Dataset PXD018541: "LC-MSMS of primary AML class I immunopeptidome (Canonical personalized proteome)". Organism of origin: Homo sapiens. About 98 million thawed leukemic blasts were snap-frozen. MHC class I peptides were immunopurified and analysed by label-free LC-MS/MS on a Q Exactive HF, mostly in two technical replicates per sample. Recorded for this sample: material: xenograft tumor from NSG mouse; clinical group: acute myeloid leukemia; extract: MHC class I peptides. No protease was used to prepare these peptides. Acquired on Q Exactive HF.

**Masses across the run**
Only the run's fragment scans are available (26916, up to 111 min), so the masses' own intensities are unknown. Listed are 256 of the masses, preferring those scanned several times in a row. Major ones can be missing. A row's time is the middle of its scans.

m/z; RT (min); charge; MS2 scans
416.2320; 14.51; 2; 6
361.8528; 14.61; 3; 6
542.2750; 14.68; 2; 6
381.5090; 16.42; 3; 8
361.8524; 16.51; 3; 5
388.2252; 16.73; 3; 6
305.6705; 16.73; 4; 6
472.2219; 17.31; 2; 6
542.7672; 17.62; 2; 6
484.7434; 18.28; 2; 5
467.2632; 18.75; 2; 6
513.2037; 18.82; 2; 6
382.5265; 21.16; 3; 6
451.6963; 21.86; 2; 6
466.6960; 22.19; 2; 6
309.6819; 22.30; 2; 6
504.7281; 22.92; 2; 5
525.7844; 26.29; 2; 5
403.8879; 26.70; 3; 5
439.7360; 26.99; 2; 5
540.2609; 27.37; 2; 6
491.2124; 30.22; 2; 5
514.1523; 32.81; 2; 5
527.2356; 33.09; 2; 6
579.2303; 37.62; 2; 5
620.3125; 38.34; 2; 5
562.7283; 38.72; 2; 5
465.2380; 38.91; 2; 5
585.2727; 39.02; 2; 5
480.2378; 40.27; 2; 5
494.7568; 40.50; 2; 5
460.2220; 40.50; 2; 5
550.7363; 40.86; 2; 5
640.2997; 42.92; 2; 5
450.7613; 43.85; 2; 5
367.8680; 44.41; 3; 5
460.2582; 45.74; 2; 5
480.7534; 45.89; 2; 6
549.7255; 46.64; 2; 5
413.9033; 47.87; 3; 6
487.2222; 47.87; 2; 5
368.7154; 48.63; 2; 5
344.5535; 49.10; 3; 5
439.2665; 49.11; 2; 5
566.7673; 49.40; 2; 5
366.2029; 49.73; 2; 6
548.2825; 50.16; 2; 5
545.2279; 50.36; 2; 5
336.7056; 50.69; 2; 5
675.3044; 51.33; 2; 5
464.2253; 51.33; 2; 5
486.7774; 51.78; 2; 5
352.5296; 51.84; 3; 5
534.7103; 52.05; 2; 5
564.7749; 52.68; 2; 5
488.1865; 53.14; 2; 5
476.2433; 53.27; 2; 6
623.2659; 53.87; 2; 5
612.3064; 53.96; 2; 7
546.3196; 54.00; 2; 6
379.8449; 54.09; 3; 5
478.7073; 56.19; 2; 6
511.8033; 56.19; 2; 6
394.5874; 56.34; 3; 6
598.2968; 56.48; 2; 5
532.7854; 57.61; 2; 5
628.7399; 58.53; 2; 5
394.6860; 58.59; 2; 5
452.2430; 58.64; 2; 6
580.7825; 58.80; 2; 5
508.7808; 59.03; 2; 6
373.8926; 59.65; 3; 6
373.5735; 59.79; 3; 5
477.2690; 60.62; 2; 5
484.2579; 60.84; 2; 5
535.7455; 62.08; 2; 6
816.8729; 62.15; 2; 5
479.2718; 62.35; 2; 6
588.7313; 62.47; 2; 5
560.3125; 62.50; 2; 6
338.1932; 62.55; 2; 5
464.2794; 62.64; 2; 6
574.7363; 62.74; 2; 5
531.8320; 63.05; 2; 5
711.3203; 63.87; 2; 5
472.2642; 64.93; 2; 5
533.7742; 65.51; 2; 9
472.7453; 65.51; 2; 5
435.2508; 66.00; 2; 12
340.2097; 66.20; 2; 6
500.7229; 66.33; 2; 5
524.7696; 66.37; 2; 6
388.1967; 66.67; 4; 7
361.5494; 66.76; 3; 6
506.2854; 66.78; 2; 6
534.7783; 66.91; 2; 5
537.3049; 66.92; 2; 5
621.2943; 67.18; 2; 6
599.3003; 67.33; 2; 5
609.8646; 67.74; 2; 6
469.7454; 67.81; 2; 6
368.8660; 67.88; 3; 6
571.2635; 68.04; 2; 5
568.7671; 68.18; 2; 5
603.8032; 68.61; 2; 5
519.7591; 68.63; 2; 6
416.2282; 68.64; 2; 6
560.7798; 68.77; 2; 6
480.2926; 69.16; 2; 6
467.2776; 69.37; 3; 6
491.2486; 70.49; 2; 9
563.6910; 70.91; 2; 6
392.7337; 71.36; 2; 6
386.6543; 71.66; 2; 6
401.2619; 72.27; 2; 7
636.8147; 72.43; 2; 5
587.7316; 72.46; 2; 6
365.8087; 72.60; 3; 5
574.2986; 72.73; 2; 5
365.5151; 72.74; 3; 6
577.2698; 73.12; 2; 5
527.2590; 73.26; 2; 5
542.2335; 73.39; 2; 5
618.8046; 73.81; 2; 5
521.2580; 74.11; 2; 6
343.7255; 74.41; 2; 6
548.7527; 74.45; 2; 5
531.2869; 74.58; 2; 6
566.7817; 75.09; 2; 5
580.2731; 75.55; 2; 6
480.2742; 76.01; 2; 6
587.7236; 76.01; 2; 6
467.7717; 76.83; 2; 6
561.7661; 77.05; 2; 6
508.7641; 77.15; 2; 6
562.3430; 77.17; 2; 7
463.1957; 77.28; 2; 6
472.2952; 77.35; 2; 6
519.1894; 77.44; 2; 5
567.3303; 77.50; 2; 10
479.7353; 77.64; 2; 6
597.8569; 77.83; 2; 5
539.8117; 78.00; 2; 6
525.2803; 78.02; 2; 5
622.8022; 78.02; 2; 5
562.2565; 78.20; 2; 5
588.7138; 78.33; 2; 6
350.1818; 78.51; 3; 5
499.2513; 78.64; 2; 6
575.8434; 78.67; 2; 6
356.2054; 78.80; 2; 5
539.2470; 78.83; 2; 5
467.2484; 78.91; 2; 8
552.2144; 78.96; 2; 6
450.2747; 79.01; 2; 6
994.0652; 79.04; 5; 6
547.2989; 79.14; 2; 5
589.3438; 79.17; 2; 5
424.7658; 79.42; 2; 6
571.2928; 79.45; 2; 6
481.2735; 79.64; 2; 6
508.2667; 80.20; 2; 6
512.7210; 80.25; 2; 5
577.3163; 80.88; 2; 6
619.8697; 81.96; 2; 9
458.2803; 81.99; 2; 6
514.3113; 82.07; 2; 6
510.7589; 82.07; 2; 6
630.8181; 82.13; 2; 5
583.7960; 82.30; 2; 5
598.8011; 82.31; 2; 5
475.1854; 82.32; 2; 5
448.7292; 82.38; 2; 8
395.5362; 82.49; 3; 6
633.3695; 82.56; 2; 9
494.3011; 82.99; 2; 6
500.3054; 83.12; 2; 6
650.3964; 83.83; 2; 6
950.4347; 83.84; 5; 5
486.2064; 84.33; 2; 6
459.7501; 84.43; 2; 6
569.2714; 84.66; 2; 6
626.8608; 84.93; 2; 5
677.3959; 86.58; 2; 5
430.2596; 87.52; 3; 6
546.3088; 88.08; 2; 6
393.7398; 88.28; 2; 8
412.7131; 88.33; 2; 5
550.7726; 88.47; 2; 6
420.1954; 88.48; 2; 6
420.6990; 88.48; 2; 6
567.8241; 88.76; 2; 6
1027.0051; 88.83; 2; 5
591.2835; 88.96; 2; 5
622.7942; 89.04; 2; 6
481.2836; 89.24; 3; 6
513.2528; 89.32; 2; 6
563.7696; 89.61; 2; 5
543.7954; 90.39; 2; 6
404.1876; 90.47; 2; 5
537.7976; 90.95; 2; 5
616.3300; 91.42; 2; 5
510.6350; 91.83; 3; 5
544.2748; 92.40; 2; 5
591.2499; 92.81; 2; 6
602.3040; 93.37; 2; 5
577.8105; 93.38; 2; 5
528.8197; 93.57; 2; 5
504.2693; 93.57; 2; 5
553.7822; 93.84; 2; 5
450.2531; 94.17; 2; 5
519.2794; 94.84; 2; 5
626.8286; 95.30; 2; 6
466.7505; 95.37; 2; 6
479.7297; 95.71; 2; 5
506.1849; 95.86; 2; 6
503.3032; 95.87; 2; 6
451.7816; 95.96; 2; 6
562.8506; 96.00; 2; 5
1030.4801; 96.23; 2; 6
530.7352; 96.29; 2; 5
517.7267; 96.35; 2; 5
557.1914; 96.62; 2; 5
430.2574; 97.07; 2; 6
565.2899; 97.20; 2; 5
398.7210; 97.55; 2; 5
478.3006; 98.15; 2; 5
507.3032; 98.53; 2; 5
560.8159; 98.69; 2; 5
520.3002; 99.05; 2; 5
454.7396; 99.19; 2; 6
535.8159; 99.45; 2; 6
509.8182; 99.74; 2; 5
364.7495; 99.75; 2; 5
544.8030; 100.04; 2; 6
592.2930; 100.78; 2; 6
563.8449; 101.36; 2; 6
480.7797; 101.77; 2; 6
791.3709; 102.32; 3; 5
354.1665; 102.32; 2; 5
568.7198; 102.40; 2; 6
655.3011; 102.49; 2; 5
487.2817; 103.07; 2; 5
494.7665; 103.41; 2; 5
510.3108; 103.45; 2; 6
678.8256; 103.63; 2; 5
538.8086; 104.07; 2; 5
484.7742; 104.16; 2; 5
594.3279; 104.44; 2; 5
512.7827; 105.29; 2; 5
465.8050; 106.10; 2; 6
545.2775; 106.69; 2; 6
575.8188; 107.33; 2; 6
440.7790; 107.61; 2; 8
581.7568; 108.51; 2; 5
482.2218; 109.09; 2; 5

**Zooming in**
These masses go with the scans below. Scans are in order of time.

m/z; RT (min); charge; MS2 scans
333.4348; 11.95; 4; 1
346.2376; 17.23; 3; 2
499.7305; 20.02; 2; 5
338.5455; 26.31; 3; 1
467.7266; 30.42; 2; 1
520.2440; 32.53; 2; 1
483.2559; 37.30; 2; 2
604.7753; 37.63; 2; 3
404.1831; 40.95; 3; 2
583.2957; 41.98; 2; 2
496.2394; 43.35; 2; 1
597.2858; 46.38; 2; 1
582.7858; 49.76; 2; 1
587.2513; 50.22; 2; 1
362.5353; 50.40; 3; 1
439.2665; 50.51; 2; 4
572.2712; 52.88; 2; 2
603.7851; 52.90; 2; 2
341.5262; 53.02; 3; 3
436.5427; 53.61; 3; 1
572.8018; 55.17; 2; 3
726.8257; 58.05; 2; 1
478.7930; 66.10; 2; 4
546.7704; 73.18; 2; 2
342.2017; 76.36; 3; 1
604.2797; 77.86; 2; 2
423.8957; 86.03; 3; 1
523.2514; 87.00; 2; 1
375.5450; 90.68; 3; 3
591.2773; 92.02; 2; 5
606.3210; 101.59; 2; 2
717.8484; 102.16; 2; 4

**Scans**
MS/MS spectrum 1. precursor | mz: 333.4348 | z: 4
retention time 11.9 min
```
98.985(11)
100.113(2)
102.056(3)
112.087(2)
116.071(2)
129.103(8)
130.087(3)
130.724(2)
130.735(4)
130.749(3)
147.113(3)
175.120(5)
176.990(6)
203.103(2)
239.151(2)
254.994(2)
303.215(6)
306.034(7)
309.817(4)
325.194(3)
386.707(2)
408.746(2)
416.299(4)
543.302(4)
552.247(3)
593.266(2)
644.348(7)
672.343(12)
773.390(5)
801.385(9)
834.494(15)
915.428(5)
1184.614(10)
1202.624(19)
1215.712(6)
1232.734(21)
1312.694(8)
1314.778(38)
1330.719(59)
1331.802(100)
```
Peptide call: RRTEEENLRK, probability 90%
Annotated peaks:
147.113,y1
303.215,y2
416.299,y3
543.302,b4
672.343,b5
801.385,b6
915.428,b7
1184.614,b9
129.103,y1-H2O
130.087,y1-NH3
644.348,a5
773.390,a6
1330.719,parent
102.056,immonium E
112.087,immonium R-NH3

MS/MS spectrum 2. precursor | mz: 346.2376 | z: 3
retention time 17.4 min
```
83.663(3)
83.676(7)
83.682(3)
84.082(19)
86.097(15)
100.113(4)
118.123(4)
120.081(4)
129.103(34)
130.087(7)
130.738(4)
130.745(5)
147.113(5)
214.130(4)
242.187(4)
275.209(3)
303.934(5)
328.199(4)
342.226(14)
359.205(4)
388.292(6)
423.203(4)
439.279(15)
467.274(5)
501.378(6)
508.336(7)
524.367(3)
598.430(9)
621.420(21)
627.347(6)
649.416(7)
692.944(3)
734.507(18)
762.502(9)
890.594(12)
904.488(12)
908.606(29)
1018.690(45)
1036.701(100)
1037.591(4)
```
Peptide call: GRKPPLLKK, probability 99%
Annotated peaks:
147.113,y1
275.209,y2
388.292,y3
501.378,y4
598.430,y5
214.130,b2
342.226,b3
439.279,b4
649.416,b6
762.502,b7
890.594,b8
129.103,y1-H2O
130.087,y1-NH3
621.420,a6
734.507,a7
1036.701,parent
84.082,immonium K-NH3
86.097,immonium L/I

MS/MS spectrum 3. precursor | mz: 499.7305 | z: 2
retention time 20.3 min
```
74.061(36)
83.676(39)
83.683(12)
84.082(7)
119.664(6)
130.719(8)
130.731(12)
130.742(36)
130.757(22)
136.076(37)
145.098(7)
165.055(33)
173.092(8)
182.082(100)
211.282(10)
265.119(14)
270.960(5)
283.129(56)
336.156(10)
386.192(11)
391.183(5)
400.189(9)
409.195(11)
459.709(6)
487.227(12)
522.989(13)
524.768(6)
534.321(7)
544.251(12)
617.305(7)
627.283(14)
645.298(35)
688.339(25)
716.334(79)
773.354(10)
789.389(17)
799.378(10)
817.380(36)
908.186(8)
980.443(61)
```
Peptide call: SRNEGTATY, probability 99%
Annotated peaks:
182.082,y1
283.129,y2
487.227,b4
544.251,b5
645.298,b6
716.334,b7
817.380,b8
409.195,b8++
265.119,y2-H2O
336.156,y3-H2O
627.283,b6-H2O
799.378,b8-H2O
400.189,b8-H2O++
617.305,a6
688.339,a7
789.389,a8
145.098,internal TA-CO
173.092,internal TA
74.061,immonium T
136.076,immonium Y

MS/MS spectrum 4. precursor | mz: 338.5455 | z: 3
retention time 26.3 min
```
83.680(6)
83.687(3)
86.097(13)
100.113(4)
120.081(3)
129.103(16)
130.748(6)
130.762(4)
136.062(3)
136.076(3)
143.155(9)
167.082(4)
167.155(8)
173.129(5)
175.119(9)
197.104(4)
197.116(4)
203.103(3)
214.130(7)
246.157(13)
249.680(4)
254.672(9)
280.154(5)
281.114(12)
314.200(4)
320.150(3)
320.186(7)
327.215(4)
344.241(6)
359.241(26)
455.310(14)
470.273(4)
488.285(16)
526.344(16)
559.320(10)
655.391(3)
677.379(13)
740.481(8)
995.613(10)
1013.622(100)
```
Peptide call: GRLKAEIAR, probability 99%
Annotated peaks:
175.119,y1
246.157,y2
359.241,y3
488.285,y4
559.320,y5
214.130,b2
327.215,b3
455.310,b4
526.344,b5
655.391,b6
470.273,y4-H2O
197.104,b2-NH3
254.672,b5-H2O++
1013.622,parent
86.097,immonium L/I

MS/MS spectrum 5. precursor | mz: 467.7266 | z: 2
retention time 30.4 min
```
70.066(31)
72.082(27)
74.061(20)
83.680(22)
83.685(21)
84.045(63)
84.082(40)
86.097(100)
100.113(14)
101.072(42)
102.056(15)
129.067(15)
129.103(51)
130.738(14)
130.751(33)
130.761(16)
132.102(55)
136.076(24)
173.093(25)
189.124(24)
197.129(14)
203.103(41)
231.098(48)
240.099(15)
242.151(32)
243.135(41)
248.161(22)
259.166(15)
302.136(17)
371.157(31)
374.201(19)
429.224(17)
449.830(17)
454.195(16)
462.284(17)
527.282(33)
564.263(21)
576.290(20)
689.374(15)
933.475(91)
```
Peptide call: TEASTGQQL, probability 90%
Annotated peaks:
132.102,y1
231.098,b2
302.136,b3
242.151,y2-H2O
243.135,y2-NH3
371.157,b4-H2O
74.061,a1
203.103,a2
84.045,immonium E-H2O
86.097,immonium L/I
101.072,immonium Q
102.056,immonium E

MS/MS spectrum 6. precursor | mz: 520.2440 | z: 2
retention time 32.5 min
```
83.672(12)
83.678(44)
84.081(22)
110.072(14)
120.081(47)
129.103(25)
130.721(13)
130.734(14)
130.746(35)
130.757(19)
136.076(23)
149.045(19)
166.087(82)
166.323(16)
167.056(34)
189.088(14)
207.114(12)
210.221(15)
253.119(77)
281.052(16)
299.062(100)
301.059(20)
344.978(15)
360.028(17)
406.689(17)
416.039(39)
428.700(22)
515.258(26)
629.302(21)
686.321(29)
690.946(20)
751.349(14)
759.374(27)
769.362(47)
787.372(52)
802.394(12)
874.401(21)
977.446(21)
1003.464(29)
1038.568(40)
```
Peptide call: RETGANGTSF, probability 99%
Annotated peaks:
166.087,y1
253.119,y2
515.258,b5
629.302,b6
686.321,b7
787.372,b8
874.401,b9
769.362,b8-H2O
428.700,b9-H2O++
759.374,a8
120.081,immonium F

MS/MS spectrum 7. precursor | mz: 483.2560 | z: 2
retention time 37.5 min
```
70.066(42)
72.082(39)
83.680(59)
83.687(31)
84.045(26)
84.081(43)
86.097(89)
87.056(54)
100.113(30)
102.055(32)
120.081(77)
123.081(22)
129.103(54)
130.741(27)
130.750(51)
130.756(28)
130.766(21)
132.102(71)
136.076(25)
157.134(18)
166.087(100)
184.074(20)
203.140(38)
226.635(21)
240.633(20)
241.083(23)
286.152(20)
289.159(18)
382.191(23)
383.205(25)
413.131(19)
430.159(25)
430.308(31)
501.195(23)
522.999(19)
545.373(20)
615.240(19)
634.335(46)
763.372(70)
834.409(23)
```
Peptide call: REPPPGEAI, probability 99%
Annotated peaks:
132.102,y1
203.140,y2
286.152,b2
383.205,b3
240.633,b4++
289.159,b5++
634.335,b6
763.372,b7
382.191,b7++
834.409,b8
70.066,immonium P
84.045,immonium E-H2O
86.097,immonium L/I
102.055,immonium E

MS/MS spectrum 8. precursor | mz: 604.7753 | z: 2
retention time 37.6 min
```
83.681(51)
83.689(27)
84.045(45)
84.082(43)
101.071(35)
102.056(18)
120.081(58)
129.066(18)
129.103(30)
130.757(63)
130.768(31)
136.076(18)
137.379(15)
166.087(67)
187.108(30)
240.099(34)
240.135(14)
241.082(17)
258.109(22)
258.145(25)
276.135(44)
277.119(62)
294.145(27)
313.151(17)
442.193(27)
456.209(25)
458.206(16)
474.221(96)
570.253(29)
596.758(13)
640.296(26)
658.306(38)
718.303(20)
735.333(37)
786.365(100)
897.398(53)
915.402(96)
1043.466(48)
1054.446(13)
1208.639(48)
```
Peptide call: KESEPSQEQF, probability 99%
Annotated peaks:
166.087,y1
294.145,y2
735.333,y6
258.145,b2
474.221,b4
658.306,b6
786.365,b7
915.402,b8
458.206,b8++
1043.466,b9
276.135,y2-H2O
277.119,y2-NH3
718.303,y6-NH3
240.135,b2-H2O
456.209,b4-H2O
640.296,b6-H2O
897.398,b8-H2O
240.099,internal QE-H2O
258.109,internal QE
313.151,internal PSQ
442.193,internal EPSQ
570.253,internal PSQEQ
84.045,immonium E-H2O
84.082,immonium K-NH3
101.071,immonium Q
102.056,immonium E
120.081,immonium F

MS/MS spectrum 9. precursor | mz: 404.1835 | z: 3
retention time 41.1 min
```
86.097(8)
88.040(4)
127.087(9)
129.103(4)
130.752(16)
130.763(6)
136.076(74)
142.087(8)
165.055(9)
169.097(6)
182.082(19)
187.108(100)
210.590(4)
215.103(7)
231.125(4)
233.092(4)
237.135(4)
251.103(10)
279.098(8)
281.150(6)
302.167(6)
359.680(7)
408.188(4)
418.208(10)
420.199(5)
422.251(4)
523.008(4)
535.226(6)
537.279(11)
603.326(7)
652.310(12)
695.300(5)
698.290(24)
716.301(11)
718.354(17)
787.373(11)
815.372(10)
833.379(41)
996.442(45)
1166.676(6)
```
Peptide call: DVYDDGKHVY, probability 99%
Annotated peaks:
182.082,y1
281.150,y2
418.208,y3
603.326,y5
302.167,y5++
718.354,y6
359.680,y6++
833.379,y7
996.442,y8
215.103,b2
815.372,y7-H2O
408.188,y7-H2O++
88.040,a1
187.108,a2
237.135,internal HV
251.103,internal YD-CO
279.098,internal YD
422.251,internal GKHV
136.076,immonium Y

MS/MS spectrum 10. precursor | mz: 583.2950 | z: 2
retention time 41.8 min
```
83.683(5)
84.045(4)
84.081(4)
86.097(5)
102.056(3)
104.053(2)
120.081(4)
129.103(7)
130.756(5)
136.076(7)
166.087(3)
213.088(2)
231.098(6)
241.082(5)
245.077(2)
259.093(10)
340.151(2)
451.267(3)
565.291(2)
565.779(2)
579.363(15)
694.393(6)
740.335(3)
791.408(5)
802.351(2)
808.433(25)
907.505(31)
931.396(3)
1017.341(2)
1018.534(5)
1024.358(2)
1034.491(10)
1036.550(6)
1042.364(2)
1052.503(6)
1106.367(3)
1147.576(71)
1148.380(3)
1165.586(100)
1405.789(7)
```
Peptide call: EEVNDKRYL, probability 99%
Annotated peaks:
451.267,y3
579.363,y4
694.393,y5
808.433,y6
907.505,y7
1036.550,y8
259.093,b2
1034.491,b8
791.408,y6-NH3
1018.534,y8-H2O
241.082,b2-H2O
340.151,b3-H2O
102.056,a1
231.098,a2
1165.586,parent
84.045,immonium E-H2O
84.081,immonium K-NH3
86.097,immonium L/I
136.076,immonium Y

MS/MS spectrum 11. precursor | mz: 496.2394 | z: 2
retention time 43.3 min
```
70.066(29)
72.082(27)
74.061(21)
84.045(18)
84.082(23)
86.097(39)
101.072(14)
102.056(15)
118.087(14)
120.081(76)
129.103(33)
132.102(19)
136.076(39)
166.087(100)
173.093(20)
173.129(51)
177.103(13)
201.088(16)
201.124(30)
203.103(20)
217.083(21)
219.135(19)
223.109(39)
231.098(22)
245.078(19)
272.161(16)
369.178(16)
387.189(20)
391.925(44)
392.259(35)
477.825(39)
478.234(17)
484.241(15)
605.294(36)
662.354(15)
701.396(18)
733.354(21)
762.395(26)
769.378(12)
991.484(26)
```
Peptide call: KEEPPSTGF, probability 99%
Annotated peaks:
166.087,y1
223.109,y2
605.294,y6
387.189,b3
484.241,b4
769.378,b7
369.178,b3-H2O
70.066,immonium P
74.061,immonium T
84.045,immonium E-H2O
84.082,immonium K-NH3
102.056,immonium E
120.081,immonium F

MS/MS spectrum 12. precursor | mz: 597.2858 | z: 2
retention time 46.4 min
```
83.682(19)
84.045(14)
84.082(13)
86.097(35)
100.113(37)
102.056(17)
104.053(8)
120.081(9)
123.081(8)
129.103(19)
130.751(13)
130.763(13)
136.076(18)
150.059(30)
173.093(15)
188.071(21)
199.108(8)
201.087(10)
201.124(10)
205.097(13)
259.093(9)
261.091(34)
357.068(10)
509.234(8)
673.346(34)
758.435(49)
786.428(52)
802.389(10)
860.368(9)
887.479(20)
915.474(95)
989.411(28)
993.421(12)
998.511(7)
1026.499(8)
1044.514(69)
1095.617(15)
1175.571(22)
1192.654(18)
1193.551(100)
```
Peptide call: KRMQEIEEM, probability 75%; RQQM(+15.99)ILEEM, probability 25%
More than one sequence is compatible with the scan.
Annotated peaks, taking the likeliest candidate:
150.059,y1
673.346,b5
786.428,b6
915.474,b7
1044.514,b8
261.091,y2-H2O
1026.499,b8-H2O
758.435,a6
887.479,a7
84.045,immonium E-H2O
84.082,immonium K-NH3
86.097,immonium L/I
102.056,immonium E
104.053,immonium M

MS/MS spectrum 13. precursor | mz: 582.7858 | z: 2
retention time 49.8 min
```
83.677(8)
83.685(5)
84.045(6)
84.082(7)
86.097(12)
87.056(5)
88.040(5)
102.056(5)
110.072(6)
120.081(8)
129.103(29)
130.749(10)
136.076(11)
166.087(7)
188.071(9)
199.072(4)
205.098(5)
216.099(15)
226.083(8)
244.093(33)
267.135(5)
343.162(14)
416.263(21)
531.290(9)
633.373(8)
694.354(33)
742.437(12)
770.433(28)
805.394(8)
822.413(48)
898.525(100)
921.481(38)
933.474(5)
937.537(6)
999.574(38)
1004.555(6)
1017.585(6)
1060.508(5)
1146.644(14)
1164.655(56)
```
Peptide call: NEVQYDQRL, probability 99%
Annotated peaks:
416.263,y3
531.290,y4
694.354,y5
822.413,y6
921.481,y7
244.093,b2
343.162,b3
805.394,y6-NH3
226.083,b2-H2O
87.056,a1
216.099,a2
84.045,immonium E-H2O
86.097,immonium L/I
88.040,immonium D
102.056,immonium E
136.076,immonium Y

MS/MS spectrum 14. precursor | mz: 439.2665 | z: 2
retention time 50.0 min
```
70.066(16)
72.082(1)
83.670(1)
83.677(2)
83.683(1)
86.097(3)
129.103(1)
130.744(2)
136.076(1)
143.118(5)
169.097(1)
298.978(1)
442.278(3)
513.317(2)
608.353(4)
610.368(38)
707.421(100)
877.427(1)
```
Peptide call: VAPPARVAP, probability 95%
Annotated peaks:
442.278,y4
513.317,y5
610.368,y6
707.421,y7
169.097,y2-H2O
143.118,a2
70.066,immonium P
72.082,immonium V

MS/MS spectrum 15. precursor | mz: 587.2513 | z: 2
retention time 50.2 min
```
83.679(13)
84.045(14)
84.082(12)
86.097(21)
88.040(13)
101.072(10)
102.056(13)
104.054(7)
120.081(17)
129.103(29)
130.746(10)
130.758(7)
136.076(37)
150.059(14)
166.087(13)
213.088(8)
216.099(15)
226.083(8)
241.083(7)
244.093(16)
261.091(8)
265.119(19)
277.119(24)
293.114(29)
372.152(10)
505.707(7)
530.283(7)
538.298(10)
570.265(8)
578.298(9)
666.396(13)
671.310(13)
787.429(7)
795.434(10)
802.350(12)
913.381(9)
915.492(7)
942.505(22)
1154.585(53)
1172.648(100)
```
Peptide call: NEQMTKYEM, probability 99%
Annotated peaks:
150.059,y1
570.265,y4
671.310,y5
802.350,y6
244.093,b2
372.152,b3
261.091,y2-H2O
277.119,y4-NH3++
913.381,y7-NH3
226.083,b2-H2O
216.099,a2
84.045,immonium E-H2O
84.082,immonium K-NH3
101.072,immonium Q
102.056,immonium E
104.054,immonium M
136.076,immonium Y
Likely co-fragmented peptide: ETFEKSRLY, 2+, precursor 586.80. Ions: y4 538.298, y5 666.396, y6 795.434, y7 942.505

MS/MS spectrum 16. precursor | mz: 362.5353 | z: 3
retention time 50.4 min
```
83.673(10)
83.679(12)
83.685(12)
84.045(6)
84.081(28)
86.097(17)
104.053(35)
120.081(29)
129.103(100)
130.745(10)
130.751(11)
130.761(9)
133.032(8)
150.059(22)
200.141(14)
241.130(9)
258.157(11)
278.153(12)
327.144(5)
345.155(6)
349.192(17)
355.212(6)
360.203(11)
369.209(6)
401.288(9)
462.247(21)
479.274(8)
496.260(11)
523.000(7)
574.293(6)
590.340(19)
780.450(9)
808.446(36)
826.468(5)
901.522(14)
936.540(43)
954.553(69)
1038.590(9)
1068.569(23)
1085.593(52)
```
Peptide call: TRFGKFAKM, probability 99%
Annotated peaks:
150.059,y1
278.153,y2
349.192,y3
496.260,y4
258.157,b2
462.247,b4
590.340,b5
369.209,b6++
808.446,b7
936.540,b8
241.130,b2-NH3
360.203,b6-H2O++
780.450,a7
1085.593,parent
84.081,immonium K-NH3
104.053,immonium M
120.081,immonium F

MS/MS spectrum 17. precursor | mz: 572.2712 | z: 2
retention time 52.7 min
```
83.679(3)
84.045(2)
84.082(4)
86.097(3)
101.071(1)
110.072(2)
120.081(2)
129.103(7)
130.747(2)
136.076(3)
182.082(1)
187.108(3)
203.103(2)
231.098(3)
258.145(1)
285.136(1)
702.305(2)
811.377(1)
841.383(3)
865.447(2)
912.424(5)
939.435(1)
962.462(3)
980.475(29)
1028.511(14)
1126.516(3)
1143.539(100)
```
Peptide call: DVARFCNRY, probability 90%
Annotated peaks:
182.082,y1
702.305,y5
1028.511,y8
962.462,b8
841.383,y6-NH3
912.424,y7-NH3
187.108,a2
258.145,a3
1143.539,parent
120.081,immonium F
136.076,immonium Y

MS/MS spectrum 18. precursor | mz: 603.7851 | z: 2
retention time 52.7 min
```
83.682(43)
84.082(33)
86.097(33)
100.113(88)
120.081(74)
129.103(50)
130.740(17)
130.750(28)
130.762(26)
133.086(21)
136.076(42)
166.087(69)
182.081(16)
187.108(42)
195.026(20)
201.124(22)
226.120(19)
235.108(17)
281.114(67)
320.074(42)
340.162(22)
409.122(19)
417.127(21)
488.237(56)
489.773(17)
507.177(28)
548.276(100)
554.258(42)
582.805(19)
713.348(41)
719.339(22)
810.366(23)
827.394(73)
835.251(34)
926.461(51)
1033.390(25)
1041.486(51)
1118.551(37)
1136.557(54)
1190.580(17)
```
Peptide call: KETEPQNVDF, probability 99%
Annotated peaks:
166.087,y1
281.114,y2
719.339,y6
488.237,b4
713.348,b6
827.394,b7
926.461,b8
1041.486,b9
810.366,b7-NH3
340.162,internal PQN
554.258,internal PQNVD
84.082,immonium K-NH3
120.081,immonium F

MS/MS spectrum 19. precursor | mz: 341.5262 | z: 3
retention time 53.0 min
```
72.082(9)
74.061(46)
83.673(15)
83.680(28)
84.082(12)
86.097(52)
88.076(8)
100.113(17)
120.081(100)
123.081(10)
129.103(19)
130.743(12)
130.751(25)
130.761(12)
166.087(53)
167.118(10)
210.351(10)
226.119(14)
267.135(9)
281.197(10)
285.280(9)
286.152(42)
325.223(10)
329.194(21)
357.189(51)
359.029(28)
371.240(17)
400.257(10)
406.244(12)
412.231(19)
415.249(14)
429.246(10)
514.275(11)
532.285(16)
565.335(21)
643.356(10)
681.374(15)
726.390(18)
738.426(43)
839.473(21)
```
Peptide call: REATGKITF, probability 99%
Annotated peaks:
166.087,y1
267.135,y2
565.335,y5
286.152,b2
357.189,b3
643.356,b6
429.246,b8++
738.426,b7-H2O
839.473,b8-H2O
329.194,a3
400.257,internal TGKI
74.061,immonium T
84.082,immonium K-NH3
86.097,immonium L/I
120.081,immonium F

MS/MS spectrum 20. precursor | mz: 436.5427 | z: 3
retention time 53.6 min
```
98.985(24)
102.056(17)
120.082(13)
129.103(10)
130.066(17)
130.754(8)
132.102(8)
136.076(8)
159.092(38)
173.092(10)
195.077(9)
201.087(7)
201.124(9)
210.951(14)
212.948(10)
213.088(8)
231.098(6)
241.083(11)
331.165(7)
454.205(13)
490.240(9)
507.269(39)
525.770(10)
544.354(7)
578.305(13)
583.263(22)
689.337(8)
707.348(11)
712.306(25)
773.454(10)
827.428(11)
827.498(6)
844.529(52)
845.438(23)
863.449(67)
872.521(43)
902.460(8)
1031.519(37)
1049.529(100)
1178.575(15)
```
Peptide call: EEWREAQRGF, probability 99%
Annotated peaks:
507.269,y4
578.305,y5
707.348,y6
863.449,y7
1049.529,y8
1178.575,y9
490.240,y4-NH3
689.337,y6-H2O
845.438,y7-H2O
1031.519,y8-H2O
241.083,b2-H2O
583.263,b4-H2O
712.306,b5-H2O
102.056,a1
231.098,a2
173.092,internal EA-CO
201.087,internal EA
120.082,immonium F
159.092,immonium W

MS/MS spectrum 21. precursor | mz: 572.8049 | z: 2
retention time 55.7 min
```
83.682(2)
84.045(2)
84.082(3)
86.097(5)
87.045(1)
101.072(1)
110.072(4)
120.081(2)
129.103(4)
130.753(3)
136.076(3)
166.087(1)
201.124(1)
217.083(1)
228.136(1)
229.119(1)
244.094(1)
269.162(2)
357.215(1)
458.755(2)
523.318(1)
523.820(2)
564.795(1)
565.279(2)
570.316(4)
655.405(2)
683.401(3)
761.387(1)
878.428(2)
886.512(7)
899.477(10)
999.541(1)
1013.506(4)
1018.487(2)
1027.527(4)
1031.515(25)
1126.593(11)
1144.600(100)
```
Peptide call: none found

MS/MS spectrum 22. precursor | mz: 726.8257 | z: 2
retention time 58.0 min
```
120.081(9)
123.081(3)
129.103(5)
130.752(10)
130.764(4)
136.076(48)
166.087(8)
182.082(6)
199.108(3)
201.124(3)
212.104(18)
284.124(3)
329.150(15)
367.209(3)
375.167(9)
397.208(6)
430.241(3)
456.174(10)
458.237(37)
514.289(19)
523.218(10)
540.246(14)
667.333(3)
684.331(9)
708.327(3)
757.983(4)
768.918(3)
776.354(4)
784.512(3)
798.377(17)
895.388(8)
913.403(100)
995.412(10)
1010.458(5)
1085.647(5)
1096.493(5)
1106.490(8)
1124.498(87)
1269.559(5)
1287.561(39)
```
Peptide call: REATPENDPNYF, probability 99%
Annotated peaks:
166.087,y1
329.150,y2
540.246,y4
995.412,y8
458.237,b4
684.331,b6
798.377,b7
913.403,b8
1010.458,b9
1124.498,b10
1287.561,b11
523.218,y4-NH3
895.388,b8-H2O
1106.490,b10-H2O
1269.559,b11-H2O
430.241,a4
199.108,internal TP
212.104,internal PN
375.167,internal PNY
456.174,internal PEND
120.081,immonium F
136.076,immonium Y

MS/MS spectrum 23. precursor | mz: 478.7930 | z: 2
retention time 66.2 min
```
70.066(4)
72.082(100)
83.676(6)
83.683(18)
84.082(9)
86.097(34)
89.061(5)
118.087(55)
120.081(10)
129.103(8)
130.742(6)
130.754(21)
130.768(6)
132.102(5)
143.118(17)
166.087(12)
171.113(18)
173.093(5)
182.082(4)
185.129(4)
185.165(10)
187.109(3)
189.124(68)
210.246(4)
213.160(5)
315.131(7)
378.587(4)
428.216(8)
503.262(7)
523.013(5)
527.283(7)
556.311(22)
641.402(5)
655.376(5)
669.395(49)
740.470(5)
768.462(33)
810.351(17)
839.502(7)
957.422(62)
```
Peptide call: not identified

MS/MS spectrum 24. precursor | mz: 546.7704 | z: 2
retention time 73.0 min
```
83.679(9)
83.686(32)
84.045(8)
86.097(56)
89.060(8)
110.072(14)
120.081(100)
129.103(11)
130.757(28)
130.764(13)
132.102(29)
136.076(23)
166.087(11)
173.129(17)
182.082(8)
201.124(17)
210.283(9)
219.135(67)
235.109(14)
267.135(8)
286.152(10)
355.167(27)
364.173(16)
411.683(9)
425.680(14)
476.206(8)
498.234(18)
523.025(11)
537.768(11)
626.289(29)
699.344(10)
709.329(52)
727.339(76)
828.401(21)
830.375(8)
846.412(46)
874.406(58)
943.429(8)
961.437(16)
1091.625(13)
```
Peptide call: REPDQTFSL, probability 99%
Annotated peaks:
132.102,y1
219.135,y2
286.152,b2
498.234,b4
626.289,b5
727.339,b6
364.173,b6++
874.406,b7
961.437,b8
201.124,y2-H2O
709.329,b6-H2O
355.167,b6-H2O++
943.429,b8-H2O
699.344,a6
846.412,a7
537.768,parent-H2O++
235.109,internal FS
84.045,immonium E-H2O
86.097,immonium L/I
120.081,immonium F

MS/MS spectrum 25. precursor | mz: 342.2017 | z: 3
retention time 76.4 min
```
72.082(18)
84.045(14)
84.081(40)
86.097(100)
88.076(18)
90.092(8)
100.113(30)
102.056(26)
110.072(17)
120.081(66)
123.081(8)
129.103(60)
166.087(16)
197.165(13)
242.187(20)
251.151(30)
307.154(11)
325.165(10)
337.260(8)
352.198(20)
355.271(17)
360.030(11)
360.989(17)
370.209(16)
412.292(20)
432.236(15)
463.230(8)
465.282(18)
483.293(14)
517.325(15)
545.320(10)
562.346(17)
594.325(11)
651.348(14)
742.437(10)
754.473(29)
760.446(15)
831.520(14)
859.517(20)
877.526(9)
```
Peptide call: FRLQKSVF, probability 60%; FRAGLKVSF, probability 10%; other, probability 30%
More than one sequence is compatible with the scan.
Annotated peaks, taking the likeliest candidate:
166.087,y1
877.526,y7
545.320,b4
760.446,b6
859.517,b7
742.437,b6-H2O
517.325,a4
831.520,a7
72.082,immonium V
84.045,immonium Q-NH3
84.081,immonium K-NH3
86.097,immonium L/I
120.081,immonium F
Likely co-fragmented peptide: KLLGELHTL, 3+, precursor 341.88. Ions: b2 242.187, b3 355.271, y3 370.209, b4 412.292, y4 483.293

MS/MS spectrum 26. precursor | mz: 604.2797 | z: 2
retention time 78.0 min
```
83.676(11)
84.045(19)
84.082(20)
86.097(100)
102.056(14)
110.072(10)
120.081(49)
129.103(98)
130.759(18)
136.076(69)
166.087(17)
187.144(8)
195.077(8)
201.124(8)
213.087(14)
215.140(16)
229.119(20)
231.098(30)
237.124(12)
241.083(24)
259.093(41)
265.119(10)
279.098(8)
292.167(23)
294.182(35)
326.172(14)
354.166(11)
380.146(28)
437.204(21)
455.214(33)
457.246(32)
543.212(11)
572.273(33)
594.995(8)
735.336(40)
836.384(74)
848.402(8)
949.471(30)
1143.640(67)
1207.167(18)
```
Peptide call: EELTYDYKF, probability 90%; EEITYDYKF, probability 10%
Leucine and isoleucine cannot be told apart here.
Annotated peaks, taking the likeliest candidate:
166.087,y1
294.182,y2
457.246,y3
572.273,y4
735.336,y5
836.384,y6
949.471,y7
259.093,b2
241.083,b2-H2O
354.166,b3-H2O
455.214,b4-H2O
102.056,a1
231.098,a2
187.144,internal LT-CO
215.140,internal LT
237.124,internal TY-CO
265.119,internal TY
279.098,internal YD
292.167,internal YK
380.146,internal TYD
543.212,internal TYDY
84.045,immonium E-H2O
84.082,immonium K-NH3
86.097,immonium L/I
120.081,immonium F
136.076,immonium Y

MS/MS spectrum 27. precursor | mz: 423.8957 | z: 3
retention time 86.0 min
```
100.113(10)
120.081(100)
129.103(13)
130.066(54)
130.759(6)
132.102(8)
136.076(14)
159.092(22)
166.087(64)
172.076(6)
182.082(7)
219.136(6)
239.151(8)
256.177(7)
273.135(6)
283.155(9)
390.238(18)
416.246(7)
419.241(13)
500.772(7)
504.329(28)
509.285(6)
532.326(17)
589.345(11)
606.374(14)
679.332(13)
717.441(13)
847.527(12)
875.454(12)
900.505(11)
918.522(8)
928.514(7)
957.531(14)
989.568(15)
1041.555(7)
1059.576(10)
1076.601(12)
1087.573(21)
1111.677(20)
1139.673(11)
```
Peptide call: VRYLGKNWSF, probability 99%
Annotated peaks:
166.087,y1
256.177,b2
419.241,b3
532.326,b4
589.345,b5
717.441,b6
416.246,b7++
509.285,b8++
239.151,b2-NH3
500.772,b8-NH3++
1087.573,b9-NH3
504.329,a4
120.081,immonium F
136.076,immonium Y
159.092,immonium W

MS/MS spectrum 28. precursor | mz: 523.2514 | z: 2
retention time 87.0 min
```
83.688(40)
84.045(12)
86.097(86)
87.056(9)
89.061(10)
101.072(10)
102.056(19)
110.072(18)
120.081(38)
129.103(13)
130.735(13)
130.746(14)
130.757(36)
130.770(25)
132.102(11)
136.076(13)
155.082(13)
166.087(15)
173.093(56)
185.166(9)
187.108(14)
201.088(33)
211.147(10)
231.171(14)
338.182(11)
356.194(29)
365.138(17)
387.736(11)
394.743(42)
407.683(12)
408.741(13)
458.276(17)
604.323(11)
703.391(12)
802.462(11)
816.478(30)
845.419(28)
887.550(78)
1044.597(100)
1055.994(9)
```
Peptide call: AENDFLHSL, probability 90%
Annotated peaks:
132.102,y1
356.194,y3
845.419,y7
201.088,b2
338.182,y3-H2O
173.093,a2
84.045,immonium E-H2O
86.097,immonium L/I
87.056,immonium N
102.056,immonium E
110.072,immonium H
120.081,immonium F

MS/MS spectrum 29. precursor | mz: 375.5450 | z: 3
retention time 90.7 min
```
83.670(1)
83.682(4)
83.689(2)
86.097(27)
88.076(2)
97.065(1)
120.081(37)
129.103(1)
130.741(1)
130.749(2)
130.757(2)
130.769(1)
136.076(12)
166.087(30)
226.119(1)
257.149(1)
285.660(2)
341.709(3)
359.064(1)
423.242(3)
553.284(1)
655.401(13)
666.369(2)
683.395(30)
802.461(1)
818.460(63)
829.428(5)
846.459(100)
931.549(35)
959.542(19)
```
Peptide call: RRAEGLYLF, probability 99%
Annotated peaks:
166.087,y1
257.149,b4++
285.660,b5++
683.395,b6
846.459,b7
959.542,b8
553.284,b5-NH3
666.369,b6-NH3
829.428,b7-NH3
655.401,a6
818.460,a7
931.549,a8
86.097,immonium L/I
120.081,immonium F
136.076,immonium Y

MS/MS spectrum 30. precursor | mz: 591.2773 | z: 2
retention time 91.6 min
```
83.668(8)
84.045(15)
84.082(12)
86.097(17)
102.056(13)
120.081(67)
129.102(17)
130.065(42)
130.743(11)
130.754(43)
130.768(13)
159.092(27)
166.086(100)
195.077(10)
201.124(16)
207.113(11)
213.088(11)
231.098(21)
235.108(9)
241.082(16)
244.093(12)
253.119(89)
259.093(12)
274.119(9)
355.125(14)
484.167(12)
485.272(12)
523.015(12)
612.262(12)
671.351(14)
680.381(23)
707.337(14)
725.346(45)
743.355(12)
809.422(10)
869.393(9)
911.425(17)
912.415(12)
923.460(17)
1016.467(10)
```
Peptide call: EENEKLWSF, probability 99%
Annotated peaks:
166.086,y1
253.119,y2
680.381,y5
809.422,y6
923.460,y7
259.093,b2
743.355,b6
1016.467,b8
235.108,y2-H2O
241.082,b2-H2O
355.125,b3-H2O
484.167,b4-H2O
612.262,b5-H2O
725.346,b6-H2O
911.425,b7-H2O
912.415,b7-NH3
102.056,a1
231.098,a2
244.093,internal EN
274.119,internal WS
485.272,internal NEKL
84.045,immonium E-H2O
84.082,immonium K-NH3
86.097,immonium L/I
120.081,immonium F
159.092,immonium W

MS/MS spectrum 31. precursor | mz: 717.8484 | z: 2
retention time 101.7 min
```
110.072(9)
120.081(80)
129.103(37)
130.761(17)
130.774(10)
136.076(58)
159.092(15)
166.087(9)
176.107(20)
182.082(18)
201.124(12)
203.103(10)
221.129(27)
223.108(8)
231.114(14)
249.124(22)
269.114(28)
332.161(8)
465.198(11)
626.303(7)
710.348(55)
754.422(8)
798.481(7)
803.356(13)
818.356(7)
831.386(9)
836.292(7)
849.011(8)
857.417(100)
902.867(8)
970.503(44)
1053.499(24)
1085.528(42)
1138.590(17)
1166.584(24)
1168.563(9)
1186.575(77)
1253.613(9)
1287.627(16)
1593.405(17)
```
Peptide call: FTTDLFGRDLSY, probability 99%
Annotated peaks:
182.082,y1
269.114,y2
710.348,y6
857.417,y7
970.503,y8
1085.528,y9
1186.575,y10
1287.627,y11
249.124,b2
465.198,b4
1053.499,b9
1166.584,b10
1253.613,b11
1168.563,y10-H2O
231.114,b2-H2O
332.161,b3-H2O
221.129,a2
1138.590,a10
201.124,internal LS
203.103,internal TT
120.081,immonium F
136.076,immonium Y

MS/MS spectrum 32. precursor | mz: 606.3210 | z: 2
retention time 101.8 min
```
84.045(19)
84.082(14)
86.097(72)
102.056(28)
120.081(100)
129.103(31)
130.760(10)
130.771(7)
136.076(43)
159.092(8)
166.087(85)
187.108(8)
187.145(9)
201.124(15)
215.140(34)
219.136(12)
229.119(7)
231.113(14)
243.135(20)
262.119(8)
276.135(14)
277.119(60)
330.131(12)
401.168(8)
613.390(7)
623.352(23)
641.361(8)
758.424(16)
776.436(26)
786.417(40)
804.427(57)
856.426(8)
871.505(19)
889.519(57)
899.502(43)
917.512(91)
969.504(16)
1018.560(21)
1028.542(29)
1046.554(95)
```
Peptide call: ELIREYLEF, probability 99%
Annotated peaks:
166.087,y1
856.426,y6
969.504,y7
243.135,b2
641.361,b5
804.427,b6
917.512,b7
1046.554,b8
277.119,y2-H2O
623.352,b5-H2O
786.417,b6-H2O
899.502,b7-H2O
1028.542,b8-H2O
102.056,a1
215.140,a2
776.436,a6
889.519,a7
1018.560,a8
84.045,immonium E-H2O
86.097,immonium L/I
120.081,immonium F
136.076,immonium Y

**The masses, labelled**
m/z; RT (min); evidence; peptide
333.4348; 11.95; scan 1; RRTEEENLRK
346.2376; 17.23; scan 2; GRKPPLLKK
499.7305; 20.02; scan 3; SRNEGTATY
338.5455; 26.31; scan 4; GRLKAEIAR
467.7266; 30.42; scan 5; TEASTGQQL
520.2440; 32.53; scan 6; RETGANGTSF
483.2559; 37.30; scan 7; REPPPGEAI
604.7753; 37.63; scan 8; KESEPSQEQF
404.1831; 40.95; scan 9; DVYDDGKHVY
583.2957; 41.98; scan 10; EEVNDKRYL
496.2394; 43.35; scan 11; KEEPPSTGF
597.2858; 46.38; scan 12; KRMQEIEEM (uncertain)
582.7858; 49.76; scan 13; NEVQYDQRL
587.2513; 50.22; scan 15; NEQMTKYEM
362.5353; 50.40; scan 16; TRFGKFAKM
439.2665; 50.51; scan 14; VAPPARVAP
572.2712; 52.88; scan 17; DVARFCNRY
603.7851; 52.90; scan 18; KETEPQNVDF
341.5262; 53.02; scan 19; REATGKITF
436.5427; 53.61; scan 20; EEWREAQRGF
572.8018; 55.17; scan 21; unlabelled
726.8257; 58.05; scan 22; REATPENDPNYF
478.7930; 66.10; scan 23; unlabelled
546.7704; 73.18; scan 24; REPDQTFSL
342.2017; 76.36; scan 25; FRLQKSVF (uncertain)
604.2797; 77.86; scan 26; EELTYDYKF
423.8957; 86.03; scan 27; VRYLGKNWSF
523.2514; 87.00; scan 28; AENDFLHSL
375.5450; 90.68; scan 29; RRAEGLYLF
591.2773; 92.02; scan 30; EENEKLWSF
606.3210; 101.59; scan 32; ELIREYLEF
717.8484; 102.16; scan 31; FTTDLFGRDLSY